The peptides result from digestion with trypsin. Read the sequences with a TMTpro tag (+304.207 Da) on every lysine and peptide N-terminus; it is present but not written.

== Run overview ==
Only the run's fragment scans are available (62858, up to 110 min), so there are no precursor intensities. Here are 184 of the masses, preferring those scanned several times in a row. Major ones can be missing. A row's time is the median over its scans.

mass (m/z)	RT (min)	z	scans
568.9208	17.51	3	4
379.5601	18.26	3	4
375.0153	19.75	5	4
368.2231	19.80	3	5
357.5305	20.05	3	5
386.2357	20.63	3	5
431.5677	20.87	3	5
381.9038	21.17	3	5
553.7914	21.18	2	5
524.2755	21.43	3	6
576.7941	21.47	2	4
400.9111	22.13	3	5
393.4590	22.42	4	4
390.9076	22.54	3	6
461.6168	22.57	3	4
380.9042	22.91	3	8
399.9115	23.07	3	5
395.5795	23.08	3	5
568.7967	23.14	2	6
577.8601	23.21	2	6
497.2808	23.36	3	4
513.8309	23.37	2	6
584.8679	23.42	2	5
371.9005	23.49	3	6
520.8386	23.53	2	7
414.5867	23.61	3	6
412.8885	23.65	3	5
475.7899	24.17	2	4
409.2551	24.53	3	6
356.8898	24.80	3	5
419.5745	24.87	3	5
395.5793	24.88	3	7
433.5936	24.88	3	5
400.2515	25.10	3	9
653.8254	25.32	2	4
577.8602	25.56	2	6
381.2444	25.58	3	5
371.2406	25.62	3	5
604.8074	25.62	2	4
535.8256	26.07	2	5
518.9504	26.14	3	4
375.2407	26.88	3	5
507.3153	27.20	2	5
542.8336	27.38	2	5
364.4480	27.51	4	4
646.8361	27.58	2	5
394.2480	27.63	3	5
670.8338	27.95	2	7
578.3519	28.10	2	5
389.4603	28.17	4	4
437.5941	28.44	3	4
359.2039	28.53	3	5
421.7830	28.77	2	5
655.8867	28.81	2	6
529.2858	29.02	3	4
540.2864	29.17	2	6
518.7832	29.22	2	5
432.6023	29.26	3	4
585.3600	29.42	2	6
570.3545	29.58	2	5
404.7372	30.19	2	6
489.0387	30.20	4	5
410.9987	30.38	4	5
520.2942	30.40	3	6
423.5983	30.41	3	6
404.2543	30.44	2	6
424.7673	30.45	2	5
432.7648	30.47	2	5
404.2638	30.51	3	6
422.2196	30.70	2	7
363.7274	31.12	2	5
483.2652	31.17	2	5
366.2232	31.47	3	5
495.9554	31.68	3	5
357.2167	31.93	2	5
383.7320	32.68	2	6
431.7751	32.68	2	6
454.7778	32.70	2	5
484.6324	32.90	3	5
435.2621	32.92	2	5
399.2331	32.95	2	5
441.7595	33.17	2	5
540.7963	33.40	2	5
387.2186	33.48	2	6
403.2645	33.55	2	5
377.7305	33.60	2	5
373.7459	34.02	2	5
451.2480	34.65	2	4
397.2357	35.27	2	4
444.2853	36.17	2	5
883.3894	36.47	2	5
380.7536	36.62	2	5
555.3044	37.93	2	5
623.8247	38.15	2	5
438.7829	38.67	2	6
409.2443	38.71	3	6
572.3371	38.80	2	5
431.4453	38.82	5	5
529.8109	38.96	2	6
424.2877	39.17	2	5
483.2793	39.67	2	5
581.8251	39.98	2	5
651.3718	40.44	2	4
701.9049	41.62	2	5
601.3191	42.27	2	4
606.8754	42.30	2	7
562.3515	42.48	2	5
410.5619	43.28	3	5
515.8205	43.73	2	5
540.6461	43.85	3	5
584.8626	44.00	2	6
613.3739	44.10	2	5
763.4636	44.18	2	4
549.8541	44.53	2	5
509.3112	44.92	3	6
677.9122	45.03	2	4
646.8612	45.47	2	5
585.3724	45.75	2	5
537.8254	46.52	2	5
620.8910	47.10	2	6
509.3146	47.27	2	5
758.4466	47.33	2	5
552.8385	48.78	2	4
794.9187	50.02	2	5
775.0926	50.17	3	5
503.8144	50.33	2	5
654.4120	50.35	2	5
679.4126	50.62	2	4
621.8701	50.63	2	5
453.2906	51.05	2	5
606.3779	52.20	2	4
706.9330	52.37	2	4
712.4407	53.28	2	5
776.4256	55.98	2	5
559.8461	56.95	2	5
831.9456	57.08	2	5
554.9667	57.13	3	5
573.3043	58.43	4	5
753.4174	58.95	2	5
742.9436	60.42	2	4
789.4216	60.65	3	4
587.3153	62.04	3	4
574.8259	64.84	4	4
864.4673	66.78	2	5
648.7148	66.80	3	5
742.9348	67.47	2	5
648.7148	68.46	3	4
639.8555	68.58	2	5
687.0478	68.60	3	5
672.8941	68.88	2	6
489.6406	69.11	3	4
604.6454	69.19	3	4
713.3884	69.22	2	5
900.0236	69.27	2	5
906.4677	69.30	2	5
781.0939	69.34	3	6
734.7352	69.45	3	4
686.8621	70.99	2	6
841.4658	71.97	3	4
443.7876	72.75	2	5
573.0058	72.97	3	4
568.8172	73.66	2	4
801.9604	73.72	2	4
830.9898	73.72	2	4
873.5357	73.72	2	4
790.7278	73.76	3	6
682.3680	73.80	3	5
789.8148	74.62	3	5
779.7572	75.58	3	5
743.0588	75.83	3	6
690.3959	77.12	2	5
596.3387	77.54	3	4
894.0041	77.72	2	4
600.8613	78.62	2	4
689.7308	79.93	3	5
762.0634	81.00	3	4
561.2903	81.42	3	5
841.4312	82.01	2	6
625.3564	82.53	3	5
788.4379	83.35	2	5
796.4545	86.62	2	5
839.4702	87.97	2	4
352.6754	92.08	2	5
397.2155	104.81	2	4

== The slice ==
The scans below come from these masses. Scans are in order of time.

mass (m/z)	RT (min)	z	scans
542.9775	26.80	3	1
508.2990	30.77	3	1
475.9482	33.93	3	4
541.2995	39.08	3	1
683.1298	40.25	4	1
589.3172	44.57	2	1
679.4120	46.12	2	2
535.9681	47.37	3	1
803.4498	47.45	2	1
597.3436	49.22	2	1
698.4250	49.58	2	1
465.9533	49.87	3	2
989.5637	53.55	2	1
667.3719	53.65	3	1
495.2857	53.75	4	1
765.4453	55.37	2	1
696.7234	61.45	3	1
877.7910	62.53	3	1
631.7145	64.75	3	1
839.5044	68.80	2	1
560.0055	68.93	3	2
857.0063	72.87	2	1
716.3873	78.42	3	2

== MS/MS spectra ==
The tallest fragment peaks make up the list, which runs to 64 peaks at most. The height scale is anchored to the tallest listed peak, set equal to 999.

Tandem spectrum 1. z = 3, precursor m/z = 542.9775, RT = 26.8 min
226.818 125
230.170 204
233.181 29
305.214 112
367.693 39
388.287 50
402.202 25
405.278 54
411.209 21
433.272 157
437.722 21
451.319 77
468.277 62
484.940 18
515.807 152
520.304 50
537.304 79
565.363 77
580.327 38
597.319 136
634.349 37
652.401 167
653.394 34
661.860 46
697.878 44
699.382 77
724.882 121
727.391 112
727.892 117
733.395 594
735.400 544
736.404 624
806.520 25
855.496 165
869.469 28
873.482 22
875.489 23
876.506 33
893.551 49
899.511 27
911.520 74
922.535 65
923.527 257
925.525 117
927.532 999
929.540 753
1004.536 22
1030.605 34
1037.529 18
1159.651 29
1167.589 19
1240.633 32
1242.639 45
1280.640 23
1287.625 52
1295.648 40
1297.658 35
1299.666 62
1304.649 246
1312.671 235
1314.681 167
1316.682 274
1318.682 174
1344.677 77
Putative peptide: YEHSAQKR (prob. 90%)
Assigned peaks:
y4	806.520
y5	893.551
y6	1030.605
y6(2+)	515.807
y7	1159.651
y7(2+)	580.327
b1	468.277
b2	597.319
b3(2+)	367.693
b4(2+)	411.209
b4-H2O(2+)	402.202
b5-H2O(2+)	437.722
parent-NH3(3+)	537.304
tag ion	305.214

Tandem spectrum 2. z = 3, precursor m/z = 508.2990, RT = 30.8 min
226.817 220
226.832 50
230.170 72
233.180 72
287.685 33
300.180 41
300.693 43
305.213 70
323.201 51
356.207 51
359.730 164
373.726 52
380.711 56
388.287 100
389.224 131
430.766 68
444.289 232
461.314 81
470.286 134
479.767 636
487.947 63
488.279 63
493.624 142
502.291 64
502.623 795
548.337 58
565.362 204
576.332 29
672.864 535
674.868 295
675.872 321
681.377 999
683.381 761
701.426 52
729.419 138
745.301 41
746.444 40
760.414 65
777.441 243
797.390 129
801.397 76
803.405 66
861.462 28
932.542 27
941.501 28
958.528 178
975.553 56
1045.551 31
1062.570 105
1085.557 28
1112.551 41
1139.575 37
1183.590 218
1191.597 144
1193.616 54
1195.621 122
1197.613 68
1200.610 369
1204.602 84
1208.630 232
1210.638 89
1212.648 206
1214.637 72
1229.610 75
Putative peptide: RPSTPDKN (prob. 95%)
Assigned peaks:
y2	565.362
y4	777.441
y4(2+)	389.224
y7	1062.570
b1	461.314
b3(2+)	323.201
b4	746.444
b4(2+)	373.726
b6	958.528
b6(2+)	479.767
y2-NH3	548.337
y4-NH3	760.414
y4-NH3(2+)	380.711
y5-NH3	861.462
y7-NH3	1045.551
b4-NH3	729.419
b6-NH3	941.501
parent-H2O(3+)	502.291
parent-NH3(3+)	502.623
tag ion	305.213

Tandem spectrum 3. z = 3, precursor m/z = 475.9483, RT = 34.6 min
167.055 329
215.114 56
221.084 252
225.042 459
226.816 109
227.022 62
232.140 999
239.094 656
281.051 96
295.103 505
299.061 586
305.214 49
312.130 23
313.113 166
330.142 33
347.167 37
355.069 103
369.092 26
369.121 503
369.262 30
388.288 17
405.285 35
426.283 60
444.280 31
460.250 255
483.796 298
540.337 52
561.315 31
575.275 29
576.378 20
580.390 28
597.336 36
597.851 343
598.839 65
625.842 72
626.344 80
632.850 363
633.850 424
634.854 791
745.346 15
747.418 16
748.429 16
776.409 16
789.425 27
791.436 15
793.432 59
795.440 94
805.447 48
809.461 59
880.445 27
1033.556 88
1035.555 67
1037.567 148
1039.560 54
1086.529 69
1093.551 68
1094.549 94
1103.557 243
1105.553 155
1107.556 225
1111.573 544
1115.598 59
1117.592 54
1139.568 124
Putative peptide: KNDIN[+0.9840]GR (prob. 99%)
Assigned peaks:
y2	232.140
y3	347.167
y4	460.250
y5	575.275
b1(2+)	369.262
b2(2+)	426.283
b3(2+)	483.796
b4(2+)	540.337
b5(2+)	597.851
y2-NH3	215.114
y3-NH3	330.142
tag ion	305.214

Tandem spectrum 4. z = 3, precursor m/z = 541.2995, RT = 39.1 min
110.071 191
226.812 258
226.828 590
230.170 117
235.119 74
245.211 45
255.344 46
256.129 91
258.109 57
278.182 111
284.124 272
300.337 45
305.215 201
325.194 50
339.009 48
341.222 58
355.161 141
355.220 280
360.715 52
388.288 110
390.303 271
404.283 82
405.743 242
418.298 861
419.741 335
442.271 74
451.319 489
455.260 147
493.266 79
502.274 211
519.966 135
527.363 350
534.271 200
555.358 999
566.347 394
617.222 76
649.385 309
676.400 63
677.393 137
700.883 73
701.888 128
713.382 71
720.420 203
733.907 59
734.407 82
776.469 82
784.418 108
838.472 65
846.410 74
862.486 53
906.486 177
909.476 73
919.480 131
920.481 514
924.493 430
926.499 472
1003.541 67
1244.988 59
Putative peptide: IHPGEAM[+15.9949]DK (prob. 99%)
Assigned peaks:
y1	451.319
y2	566.347
y3	713.382
y4	784.418
y7(2+)	534.271
b1	418.298
b2	555.358
b2(2+)	278.182
b4(2+)	355.220
b5	838.472
b5(2+)	419.741
b6(2+)	455.260
y3-CH4SO	649.385
y4-CH4SO	720.420
y6-CH4SO	906.486
y7-CH4SO	1003.541
y7-CH4SO(2+)	502.274
a1	390.303
a2	527.363
parent-CH4SO(3+)	519.966
int. HP	235.119
int. GEA	258.109
int. PGE	284.124
int. PGEA	355.161
int. PGEAM[+15.9949]D	617.222
H immonium	110.071
tag ion	305.215

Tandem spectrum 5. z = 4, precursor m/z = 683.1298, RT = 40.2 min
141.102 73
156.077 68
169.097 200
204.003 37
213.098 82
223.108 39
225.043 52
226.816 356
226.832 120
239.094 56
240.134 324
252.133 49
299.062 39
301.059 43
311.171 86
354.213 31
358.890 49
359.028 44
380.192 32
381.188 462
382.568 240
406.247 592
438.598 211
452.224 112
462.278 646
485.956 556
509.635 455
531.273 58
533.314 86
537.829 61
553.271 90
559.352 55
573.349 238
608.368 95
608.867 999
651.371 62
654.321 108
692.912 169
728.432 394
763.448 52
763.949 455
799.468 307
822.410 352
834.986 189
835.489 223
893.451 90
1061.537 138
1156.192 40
Putative peptide: HAKEAAPAAAAAPAAPATTAPAGH (prob. 99%)
Assigned peaks:
y1	156.077
y2	213.098
y4	381.188
y5	452.224
y6	553.271
y7	654.321
y9	822.410
y10	893.451
y12	1061.537
y12(2+)	531.273
b4(2+)	537.829
b4(3+)	358.890
b5(2+)	573.349
b5(3+)	382.568
b6(2+)	608.867
b6(3+)	406.247
b7(3+)	438.598
b8(2+)	692.912
b8(3+)	462.278
b9(2+)	728.432
b9(3+)	485.956
b10(2+)	763.949
b10(3+)	509.635
b11(2+)	799.468
b11(3+)	533.314
b12(2+)	834.986
int. AP-CO	141.102
int. AP	169.097
int. AAP	240.134
int. AAPA	311.171
b12(2+) iso1	835.489

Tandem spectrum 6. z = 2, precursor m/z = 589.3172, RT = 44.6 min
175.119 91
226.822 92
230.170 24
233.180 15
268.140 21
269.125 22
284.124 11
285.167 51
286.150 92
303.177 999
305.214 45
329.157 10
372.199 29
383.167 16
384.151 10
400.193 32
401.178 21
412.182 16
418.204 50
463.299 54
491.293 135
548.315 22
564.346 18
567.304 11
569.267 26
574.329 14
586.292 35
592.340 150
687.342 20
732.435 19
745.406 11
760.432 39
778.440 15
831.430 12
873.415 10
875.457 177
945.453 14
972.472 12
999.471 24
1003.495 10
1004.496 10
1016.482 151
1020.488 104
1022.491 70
Putative peptide: WTPAN[+0.9840]QR (prob. 99%)
Assigned peaks:
y1	175.119
y2	303.177
y3	418.204
y5	586.292
y6	687.342
b1	491.293
b2	592.340
b4	760.432
b5	875.457
y2-H2O	285.167
y2-NH3	286.150
y3-H2O	400.193
y3-NH3	401.178
y5-NH3	569.267
b2-H2O	574.329
a1	463.299
a2	564.346
a4	732.435
int. PAN[+0.9840]	284.124
int. PAN[+0.9840]Q	412.182
tag ion	305.214

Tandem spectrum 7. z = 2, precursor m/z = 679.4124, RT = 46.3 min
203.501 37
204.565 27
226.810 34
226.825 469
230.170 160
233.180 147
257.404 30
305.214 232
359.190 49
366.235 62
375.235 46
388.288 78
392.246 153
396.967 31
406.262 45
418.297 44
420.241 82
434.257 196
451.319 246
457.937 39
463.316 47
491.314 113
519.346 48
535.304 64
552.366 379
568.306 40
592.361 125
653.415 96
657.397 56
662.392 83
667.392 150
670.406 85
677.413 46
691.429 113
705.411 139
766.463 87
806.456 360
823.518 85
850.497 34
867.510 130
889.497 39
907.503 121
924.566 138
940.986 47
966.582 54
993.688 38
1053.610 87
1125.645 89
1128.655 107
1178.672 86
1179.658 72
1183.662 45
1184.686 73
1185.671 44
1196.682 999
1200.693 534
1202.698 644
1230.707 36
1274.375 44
Putative peptide: SVTVDTK (prob. 99%)
Assigned peaks:
y1	451.319
y2	552.366
y3	667.392
y4	766.463
y5	867.510
y5(2+)	434.257
y6	966.582
b1	392.246
b2	491.314
b3	592.361
b4	691.429
b5	806.456
b6	907.503
b6-H2O	889.497
a2	463.316
parent-H2O(2+)	670.406
tag ion	305.214

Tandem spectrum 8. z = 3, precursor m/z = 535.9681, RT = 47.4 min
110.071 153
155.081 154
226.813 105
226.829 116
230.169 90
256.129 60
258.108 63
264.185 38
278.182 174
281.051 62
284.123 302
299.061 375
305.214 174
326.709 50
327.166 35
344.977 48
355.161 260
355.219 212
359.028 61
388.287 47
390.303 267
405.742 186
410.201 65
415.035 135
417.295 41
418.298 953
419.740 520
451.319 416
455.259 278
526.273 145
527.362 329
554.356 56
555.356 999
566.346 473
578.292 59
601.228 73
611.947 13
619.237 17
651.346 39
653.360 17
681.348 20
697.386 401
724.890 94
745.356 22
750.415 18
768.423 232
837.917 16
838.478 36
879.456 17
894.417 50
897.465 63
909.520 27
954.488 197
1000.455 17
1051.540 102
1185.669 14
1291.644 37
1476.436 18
Compared with scan 4, this peptide measures about 15.99 Da lighter. Shared peaks include that scan's b2, b2(2+), b4(2+), b5, b5(2+), b6(2+), y1 and y2. Shifted by that mass, divided by the ion's charge: that scan's y3 to 697.386, y4 to 768.423, y7(2+) to 526.273.
Putative peptide: IHPGEAMDK (prob. 99%)
Assigned peaks:
y1	451.319
y2	566.346
y3	697.386
y4	768.423
y5	897.465
y6	954.488
y7	1051.540
y7(2+)	526.273
b1	418.298
b2	555.356
b2(2+)	278.182
b3(2+)	326.709
b4(2+)	355.219
b5	838.478
b5(2+)	419.740
b6(2+)	455.259
b8(2+)	578.292
y4-H2O	750.415
y5-H2O	879.456
a1	390.303
a2	527.362
int. PG	155.081
int. GEA	258.108
int. PGE	284.123
int. PGEA	355.161
int. PGEAMD	601.228
H immonium	110.071
tag ion	305.214

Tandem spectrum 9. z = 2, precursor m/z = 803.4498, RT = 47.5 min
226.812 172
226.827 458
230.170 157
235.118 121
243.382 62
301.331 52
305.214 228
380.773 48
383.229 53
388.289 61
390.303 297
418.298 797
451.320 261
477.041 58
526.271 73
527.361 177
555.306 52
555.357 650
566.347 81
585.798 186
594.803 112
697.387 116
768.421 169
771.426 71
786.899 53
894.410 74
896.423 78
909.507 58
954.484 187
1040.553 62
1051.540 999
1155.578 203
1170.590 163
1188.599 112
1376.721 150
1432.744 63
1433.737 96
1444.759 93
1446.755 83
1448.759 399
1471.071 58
The same neutral mass as scan 8, in a different charge state and at about the same time. Shared peaks include that scan's b2, y1, y2, y3, y4, y6, y7 and y7(2+).
Putative peptide: IHPGEAMDK (prob. 99%)
Assigned peaks:
y1	451.320
y2	566.347
y3	697.387
y4	768.421
y6	954.484
y7	1051.540
y7(2+)	526.271
y8	1188.599
y8(2+)	594.803
b1	418.298
b2	555.357
b6	909.507
b7	1040.553
b8	1155.578
y8-H2O	1170.590
y8-H2O(2+)	585.798
a1	390.303
a2	527.361
int. HP	235.118
tag ion	305.214

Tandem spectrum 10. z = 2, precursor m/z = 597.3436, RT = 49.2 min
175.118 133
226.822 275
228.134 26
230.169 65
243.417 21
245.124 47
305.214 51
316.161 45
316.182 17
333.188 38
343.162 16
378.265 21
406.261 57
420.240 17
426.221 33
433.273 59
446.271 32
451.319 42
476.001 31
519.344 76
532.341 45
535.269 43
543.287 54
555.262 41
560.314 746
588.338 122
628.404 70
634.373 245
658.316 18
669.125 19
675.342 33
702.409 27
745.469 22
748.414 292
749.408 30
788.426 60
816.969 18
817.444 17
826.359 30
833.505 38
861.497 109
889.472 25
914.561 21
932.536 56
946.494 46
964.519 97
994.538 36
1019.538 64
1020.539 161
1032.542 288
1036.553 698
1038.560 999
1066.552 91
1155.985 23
Putative peptide: TLDNLASR (prob. 99%)
Assigned peaks:
y1	175.118
y3	333.188
y4	446.271
y5	560.314
y6	675.342
y7	788.426
b1	406.261
b2	519.344
b3	634.373
b4	748.414
b5	861.497
b6	932.536
y2-NH3	245.124
y3-NH3	316.161
y5-NH3	543.287
y6-NH3	658.316
a1	378.265
a5	833.505
parent-H2O(2+)	588.338
int. LDN	343.162
tag ion	305.214

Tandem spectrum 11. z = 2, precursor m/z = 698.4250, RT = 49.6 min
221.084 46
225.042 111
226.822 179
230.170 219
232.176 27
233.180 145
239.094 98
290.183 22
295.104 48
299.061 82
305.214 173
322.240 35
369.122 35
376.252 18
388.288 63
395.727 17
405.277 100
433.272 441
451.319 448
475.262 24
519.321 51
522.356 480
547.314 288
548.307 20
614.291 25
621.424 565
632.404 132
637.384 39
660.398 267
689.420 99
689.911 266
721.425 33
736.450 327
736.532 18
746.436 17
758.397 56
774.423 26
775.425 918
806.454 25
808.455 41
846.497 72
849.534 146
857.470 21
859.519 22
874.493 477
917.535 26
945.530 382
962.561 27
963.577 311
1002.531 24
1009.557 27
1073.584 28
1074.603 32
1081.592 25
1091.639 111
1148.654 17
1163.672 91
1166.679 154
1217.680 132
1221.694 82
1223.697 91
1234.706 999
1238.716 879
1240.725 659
Putative peptide: QNLDVAK (prob. 99%)
Assigned peaks:
y1	451.319
y2	522.356
y3	621.424
y4	736.450
y5	849.534
y6	963.577
b1	433.272
b2	547.314
b3	660.398
b4	775.425
b5	874.493
b6	945.530
b4-NH3	758.397
b5-NH3	857.470
a1	405.277
a2	519.321
a3	632.404
a5	846.497
a6	917.535
parent-H2O(2+)	689.420
parent-NH3(2+)	689.911
tag ion	305.214

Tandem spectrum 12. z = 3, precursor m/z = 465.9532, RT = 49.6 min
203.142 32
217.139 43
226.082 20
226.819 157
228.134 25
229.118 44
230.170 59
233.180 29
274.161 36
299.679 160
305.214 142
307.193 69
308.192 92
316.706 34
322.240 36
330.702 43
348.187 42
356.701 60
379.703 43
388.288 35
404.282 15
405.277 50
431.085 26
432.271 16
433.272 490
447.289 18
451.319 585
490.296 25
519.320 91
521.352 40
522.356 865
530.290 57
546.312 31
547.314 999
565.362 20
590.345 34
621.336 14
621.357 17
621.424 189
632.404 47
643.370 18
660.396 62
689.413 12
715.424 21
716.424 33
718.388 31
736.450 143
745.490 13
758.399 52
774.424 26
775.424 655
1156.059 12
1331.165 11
Same neutral mass as scan 11, at another charge and at about the same time. Recurring here: that scan's b1, b2, b3, b4, y1, y2, y3 and y4.
Putative peptide: QNLDVAK (prob. 99%)
Assigned peaks:
y1	451.319
y2	522.356
y3	621.424
y4	736.450
b1	433.272
b2	547.314
b3	660.396
b4	775.424
b2-NH3	530.290
b3-NH3	643.370
b4-NH3	758.399
a1	405.277
a2	519.320
a3	632.404
int. NL	228.134
int. LD	229.118
tag ion	305.214

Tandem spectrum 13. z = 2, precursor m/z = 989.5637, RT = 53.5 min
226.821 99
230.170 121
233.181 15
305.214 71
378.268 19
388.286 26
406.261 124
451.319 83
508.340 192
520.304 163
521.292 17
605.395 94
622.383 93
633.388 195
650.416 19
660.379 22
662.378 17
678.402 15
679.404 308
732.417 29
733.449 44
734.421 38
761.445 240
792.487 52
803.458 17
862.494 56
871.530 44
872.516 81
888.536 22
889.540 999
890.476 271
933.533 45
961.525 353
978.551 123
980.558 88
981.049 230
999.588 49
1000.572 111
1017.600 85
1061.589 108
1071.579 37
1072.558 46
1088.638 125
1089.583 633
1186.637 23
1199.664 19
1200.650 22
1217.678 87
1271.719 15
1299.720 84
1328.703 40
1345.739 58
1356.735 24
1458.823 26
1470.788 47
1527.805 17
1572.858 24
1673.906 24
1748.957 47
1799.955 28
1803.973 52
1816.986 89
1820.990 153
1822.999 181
Putative peptide: TNLQEAQPLGNGK (prob. 99%)
Assigned peaks:
y1	451.319
y2	508.340
y3	622.383
y4	679.404
y5	792.487
y6	889.540
y7	1017.600
y8	1088.638
y9	1217.678
y10	1345.739
y11	1458.823
y12	1572.858
b1	406.261
b2	520.304
b3	633.388
b4	761.445
b6	961.525
b7	1089.583
b8	1186.637
b9	1299.720
b10	1356.735
b11	1470.788
b12	1527.805
y4-NH3	662.378
y6-NH3	872.516
y7-NH3	1000.572
y9-H2O	1199.664
y9-NH3	1200.650
y10-NH3	1328.703
b7-H2O	1071.579
b7-NH3	1072.558
a1	378.268
a3	605.395
a4	733.449
a6	933.533
a7	1061.589
a9	1271.719
parent-H2O(2+)	980.558
parent-NH3(2+)	981.049
tag ion	305.214

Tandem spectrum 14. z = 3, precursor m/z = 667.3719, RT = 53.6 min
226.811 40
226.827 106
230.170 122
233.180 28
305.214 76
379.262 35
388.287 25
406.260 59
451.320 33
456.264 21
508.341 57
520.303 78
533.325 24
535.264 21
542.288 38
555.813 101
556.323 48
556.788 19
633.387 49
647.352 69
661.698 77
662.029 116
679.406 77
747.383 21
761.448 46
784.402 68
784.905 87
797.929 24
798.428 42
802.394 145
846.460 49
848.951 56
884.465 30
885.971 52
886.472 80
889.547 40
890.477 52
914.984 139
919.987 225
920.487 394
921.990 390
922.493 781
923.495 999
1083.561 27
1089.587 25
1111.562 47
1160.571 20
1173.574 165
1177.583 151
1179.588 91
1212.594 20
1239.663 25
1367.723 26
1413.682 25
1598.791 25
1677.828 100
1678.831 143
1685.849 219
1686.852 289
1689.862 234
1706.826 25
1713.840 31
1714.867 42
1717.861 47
Putative peptide: no reliable match

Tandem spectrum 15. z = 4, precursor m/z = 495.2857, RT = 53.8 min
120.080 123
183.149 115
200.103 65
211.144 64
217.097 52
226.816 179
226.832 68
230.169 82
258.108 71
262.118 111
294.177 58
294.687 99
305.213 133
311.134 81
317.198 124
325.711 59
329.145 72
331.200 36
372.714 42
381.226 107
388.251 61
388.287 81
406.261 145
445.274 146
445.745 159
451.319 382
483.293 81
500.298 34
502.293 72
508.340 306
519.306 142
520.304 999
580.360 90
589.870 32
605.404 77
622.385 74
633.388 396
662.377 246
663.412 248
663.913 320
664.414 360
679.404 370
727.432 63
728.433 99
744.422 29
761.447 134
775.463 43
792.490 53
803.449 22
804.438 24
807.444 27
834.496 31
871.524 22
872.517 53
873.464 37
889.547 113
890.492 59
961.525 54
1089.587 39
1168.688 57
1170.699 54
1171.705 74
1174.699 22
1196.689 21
The same neutral mass as scan 13, at another charge and at about the same time. Recurring here: that scan's b6, b7, y1, y2, y3, y4, y5 and y6.
Putative peptide: TNLQEAQPLGNGK (prob. 99%)
Assigned peaks:
y1	451.319
y2	508.340
y3	622.385
y4	679.404
y5	792.490
y6	889.547
y6(2+)	445.274
b1	406.261
b2	520.304
b3	633.388
b4	761.447
b5	890.492
b6	961.525
b7	1089.587
y4-NH3	662.377
y5-NH3	775.463
y6-NH3	872.517
b2-H2O	502.293
b4-NH3	744.422
b5-NH3	873.464
int. PL-CO	183.149
int. AQ	200.103
int. PL	211.144
int. QE	258.108
int. QEA-H2O	311.134
int. QEA	329.145
tag ion	305.213

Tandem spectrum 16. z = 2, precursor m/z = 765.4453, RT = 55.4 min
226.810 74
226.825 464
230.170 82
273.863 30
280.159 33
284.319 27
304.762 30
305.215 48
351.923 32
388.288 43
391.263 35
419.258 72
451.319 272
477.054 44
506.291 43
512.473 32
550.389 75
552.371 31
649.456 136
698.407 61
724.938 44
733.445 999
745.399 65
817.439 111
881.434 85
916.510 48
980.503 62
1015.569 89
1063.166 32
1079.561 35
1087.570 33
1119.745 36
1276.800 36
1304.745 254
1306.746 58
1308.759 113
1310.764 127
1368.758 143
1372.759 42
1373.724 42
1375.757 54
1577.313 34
Putative peptide: NSM[+15.9949]LDVVK (prob. 99%)
Assigned peaks:
y1	451.319
y2	550.389
y3	649.456
b1	419.258
b2	506.291
b5	881.434
b6	980.503
b7	1079.561
b5-CH4SO	817.439
b6-CH4SO	916.510
b7-CH4SO	1015.569
a1	391.263
parent-CH4SO(2+)	733.445
tag ion	305.215

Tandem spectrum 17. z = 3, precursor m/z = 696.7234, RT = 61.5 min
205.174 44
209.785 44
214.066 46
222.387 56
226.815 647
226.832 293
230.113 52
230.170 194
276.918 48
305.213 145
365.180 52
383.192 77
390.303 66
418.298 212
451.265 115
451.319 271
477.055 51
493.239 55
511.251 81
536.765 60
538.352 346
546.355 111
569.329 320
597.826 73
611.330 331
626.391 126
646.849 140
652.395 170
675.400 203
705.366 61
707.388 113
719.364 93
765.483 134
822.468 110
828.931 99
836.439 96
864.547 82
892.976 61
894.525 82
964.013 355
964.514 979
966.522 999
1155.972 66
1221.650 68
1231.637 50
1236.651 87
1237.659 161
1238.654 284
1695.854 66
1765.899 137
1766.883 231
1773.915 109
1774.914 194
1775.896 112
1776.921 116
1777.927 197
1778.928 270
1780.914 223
Putative peptide: LQEFESRNELSK (prob. 99%)
Assigned peaks:
y1	451.319
y2	538.352
y5	894.525
y7(2+)	569.329
y9(2+)	707.388
b1	418.298
b2	546.355
b3	675.400
b4	822.468
b7(2+)	597.826
b9(2+)	719.364
a1	390.303
tag ion	305.213

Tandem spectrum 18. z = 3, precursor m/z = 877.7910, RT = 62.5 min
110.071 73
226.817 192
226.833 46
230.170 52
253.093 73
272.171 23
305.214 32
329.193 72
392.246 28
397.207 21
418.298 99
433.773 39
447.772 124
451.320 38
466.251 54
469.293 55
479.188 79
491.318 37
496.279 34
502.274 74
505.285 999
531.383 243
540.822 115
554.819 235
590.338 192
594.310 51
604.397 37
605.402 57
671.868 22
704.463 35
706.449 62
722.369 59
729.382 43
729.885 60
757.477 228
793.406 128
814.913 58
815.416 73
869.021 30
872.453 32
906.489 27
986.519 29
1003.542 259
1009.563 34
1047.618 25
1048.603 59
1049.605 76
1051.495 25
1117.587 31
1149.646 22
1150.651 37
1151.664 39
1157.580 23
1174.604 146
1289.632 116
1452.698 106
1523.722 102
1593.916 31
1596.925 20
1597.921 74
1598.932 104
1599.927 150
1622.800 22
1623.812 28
Putative peptide: LLPEHDVAYDGNPLAQQHGPR (prob. 99%)
Assigned peaks:
y2	272.171
y3	329.193
y4	466.251
y5	594.310
y6	722.369
y7	793.406
y7(2+)	397.207
y8	906.489
y9	1003.542
y9(2+)	502.274
y10	1117.587
y11	1174.604
y12	1289.632
y13	1452.698
y14	1523.722
y15	1622.800
b1	418.298
b2	531.383
b4	757.477
b5(2+)	447.772
b6	1009.563
b6(2+)	505.285
b7(2+)	554.819
b8(2+)	590.338
b9(2+)	671.868
b10(2+)	729.382
b12(2+)	814.913
y9-NH3	986.519
y11-NH3	1157.580
b6-H2O(2+)	496.279
int. HD	253.093
int. PEHD	479.188
H immonium	110.071
tag ion	305.214
b10(2+) iso1	729.885
b12(2+) iso1	815.416
y15 iso1	1623.812

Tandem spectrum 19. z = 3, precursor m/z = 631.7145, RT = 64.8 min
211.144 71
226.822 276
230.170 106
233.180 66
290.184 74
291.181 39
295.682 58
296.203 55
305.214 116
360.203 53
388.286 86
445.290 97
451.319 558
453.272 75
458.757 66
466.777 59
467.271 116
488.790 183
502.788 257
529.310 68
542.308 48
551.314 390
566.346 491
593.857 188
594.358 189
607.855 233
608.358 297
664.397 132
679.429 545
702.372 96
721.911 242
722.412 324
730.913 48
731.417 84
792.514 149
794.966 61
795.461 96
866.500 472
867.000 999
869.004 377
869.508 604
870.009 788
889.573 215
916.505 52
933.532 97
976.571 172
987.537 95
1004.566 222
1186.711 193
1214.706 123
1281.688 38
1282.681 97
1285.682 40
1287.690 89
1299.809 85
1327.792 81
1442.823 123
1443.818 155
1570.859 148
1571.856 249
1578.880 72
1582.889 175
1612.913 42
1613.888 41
Putative peptide: ERELTAPILDK (prob. 99%)
Assigned peaks:
y1	451.319
y2	566.346
y3	679.429
y4	792.514
y5	889.573
y5(2+)	445.290
b2(2+)	295.682
b3(2+)	360.203
b5	933.532
b5(2+)	467.271
b6	1004.566
b6(2+)	502.788
b7(2+)	551.314
b8	1214.706
b8(2+)	607.855
b9	1327.792
b9(2+)	664.397
b10	1442.823
b10(2+)	721.911
b3-NH3	702.372
b5-NH3	916.505
b5-NH3(2+)	458.757
b6-NH3	987.537
b7-H2O(2+)	542.308
a6	976.571
a8	1186.711
tag ion	305.214
b8(2+) iso1	608.358
b10(2+) iso1	722.412
b10 iso1	1443.818

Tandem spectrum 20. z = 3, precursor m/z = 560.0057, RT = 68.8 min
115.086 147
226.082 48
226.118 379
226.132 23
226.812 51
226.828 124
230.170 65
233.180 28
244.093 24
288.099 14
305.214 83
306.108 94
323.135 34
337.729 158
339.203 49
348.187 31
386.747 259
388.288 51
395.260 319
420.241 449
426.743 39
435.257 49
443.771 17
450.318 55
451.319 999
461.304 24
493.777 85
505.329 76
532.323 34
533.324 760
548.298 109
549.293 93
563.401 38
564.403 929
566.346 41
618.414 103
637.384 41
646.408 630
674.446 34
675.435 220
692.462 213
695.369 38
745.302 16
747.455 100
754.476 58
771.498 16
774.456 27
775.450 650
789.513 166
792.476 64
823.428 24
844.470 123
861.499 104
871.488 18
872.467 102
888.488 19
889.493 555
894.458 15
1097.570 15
Putative peptide: DLLENPQLK (prob. 99%)
Assigned peaks:
y1	451.319
y2	564.403
y3	692.462
y4	789.513
y4(2+)	395.260
b1	420.241
b2	533.324
b3	646.408
b4	775.450
b5	889.493
y3-H2O	674.446
y3-NH3	675.435
y4-H2O	771.498
y4-NH3(2+)	386.747
y5-NH3(2+)	443.771
b5-H2O	871.488
b5-NH3	872.467
b7-NH3	1097.570
a2	505.329
a3	618.414
a4	747.455
a5	861.499
int. EN-H2O	226.082
int. PQ	226.118
int. EN	244.093
int. PQL	339.203
tag ion	305.214
Probably mixed in: DAGFQAFADK/3 at m/z 559.97, with b3 548.298, y2 566.346, y3 637.384, b4 695.369, b5 823.428, b6 894.458

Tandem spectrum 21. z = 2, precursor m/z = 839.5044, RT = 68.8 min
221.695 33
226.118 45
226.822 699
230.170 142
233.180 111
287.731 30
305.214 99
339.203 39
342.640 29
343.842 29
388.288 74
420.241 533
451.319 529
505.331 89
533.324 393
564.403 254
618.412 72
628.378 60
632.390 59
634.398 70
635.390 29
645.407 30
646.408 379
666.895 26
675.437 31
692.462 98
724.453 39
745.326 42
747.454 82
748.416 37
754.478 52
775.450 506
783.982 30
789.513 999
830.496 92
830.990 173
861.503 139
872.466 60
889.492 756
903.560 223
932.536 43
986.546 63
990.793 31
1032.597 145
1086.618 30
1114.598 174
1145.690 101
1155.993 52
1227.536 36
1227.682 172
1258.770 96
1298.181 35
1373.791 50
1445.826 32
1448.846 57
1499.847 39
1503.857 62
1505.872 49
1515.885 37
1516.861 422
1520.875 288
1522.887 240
Same neutral mass as scan 20, at another charge and at about the same time. Shared peaks include that scan's b2, b3, b4, b5, y1, y2, y3 and y4.
Putative peptide: DLLENPQLK (prob. 99%)
Assigned peaks:
y1	451.319
y2	564.403
y3	692.462
y4	789.513
y5	903.560
y6	1032.597
y7	1145.690
y8	1258.770
b1	420.241
b2	533.324
b3	646.408
b4	775.450
b5	889.492
b6	986.546
b7	1114.598
b8	1227.682
y3-NH3	675.437
b5-NH3	872.466
a2	505.331
a3	618.412
a4	747.454
parent-H2O(2+)	830.496
parent-NH3(2+)	830.990
int. PQ	226.118
int. PQL	339.203
tag ion	305.214
Probably mixed in: IADGSIATADMANSAVTTAK/3 at m/z 839.46, with y4 724.453, b5 748.416, b6 861.503, b7 932.536

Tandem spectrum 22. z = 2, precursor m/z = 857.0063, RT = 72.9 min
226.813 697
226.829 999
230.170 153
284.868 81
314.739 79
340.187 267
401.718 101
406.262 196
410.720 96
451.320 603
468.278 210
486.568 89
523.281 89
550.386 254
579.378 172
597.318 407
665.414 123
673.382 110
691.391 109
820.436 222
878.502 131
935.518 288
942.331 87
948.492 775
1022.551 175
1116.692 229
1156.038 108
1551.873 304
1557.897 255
Putative peptide: YEPIQIDVK (prob. 99%)
Assigned peaks:
y1	451.320
y2	550.386
y3	665.414
y7	1116.692
b1	468.278
b2	597.318
b5	935.518
int. EPI	340.187

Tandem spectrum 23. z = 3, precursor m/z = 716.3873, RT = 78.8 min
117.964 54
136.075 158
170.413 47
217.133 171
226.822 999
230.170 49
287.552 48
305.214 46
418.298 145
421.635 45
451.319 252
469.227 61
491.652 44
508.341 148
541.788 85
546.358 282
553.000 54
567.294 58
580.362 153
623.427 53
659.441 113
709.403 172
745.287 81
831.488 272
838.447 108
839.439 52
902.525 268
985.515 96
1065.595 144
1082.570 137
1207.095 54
Putative peptide: IQIGN[+0.9840]AYPFEEEK (prob. 98%)
Assigned peaks:
y1	451.319
y2	580.362
y3	709.403
y4	838.447
y5	985.515
y6	1082.570
y6(2+)	541.788
b1	418.298
b2	546.358
b3	659.441
b5	831.488
b6	902.525
b7	1065.595
Y immonium	136.075
tag ion	305.214

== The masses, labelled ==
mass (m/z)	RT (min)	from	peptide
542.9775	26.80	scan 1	YEHSAQKR
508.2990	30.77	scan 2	RPSTPDKN
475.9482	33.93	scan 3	KNDIN[+0.9840]GR
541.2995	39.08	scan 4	IHPGEAM[+15.9949]DK
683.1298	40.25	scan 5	HAKEAAPAAAAAPAAPATTAPAGH
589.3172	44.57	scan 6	WTPAN[+0.9840]QR
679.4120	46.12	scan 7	SVTVDTK
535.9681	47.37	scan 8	IHPGEAMDK
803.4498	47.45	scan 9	IHPGEAMDK
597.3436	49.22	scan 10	TLDNLASR
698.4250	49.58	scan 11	QNLDVAK
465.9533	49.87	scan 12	QNLDVAK
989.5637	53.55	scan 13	TNLQEAQPLGNGK
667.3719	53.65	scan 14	not assigned
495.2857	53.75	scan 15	TNLQEAQPLGNGK
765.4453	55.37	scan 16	NSM[+15.9949]LDVVK
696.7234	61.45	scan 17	LQEFESRNELSK
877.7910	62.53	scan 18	LLPEHDVAYDGNPLAQQHGPR
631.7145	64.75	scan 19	ERELTAPILDK
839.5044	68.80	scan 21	DLLENPQLK
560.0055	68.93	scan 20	DLLENPQLK
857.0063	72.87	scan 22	YEPIQIDVK
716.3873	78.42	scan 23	IQIGN[+0.9840]AYPFEEEK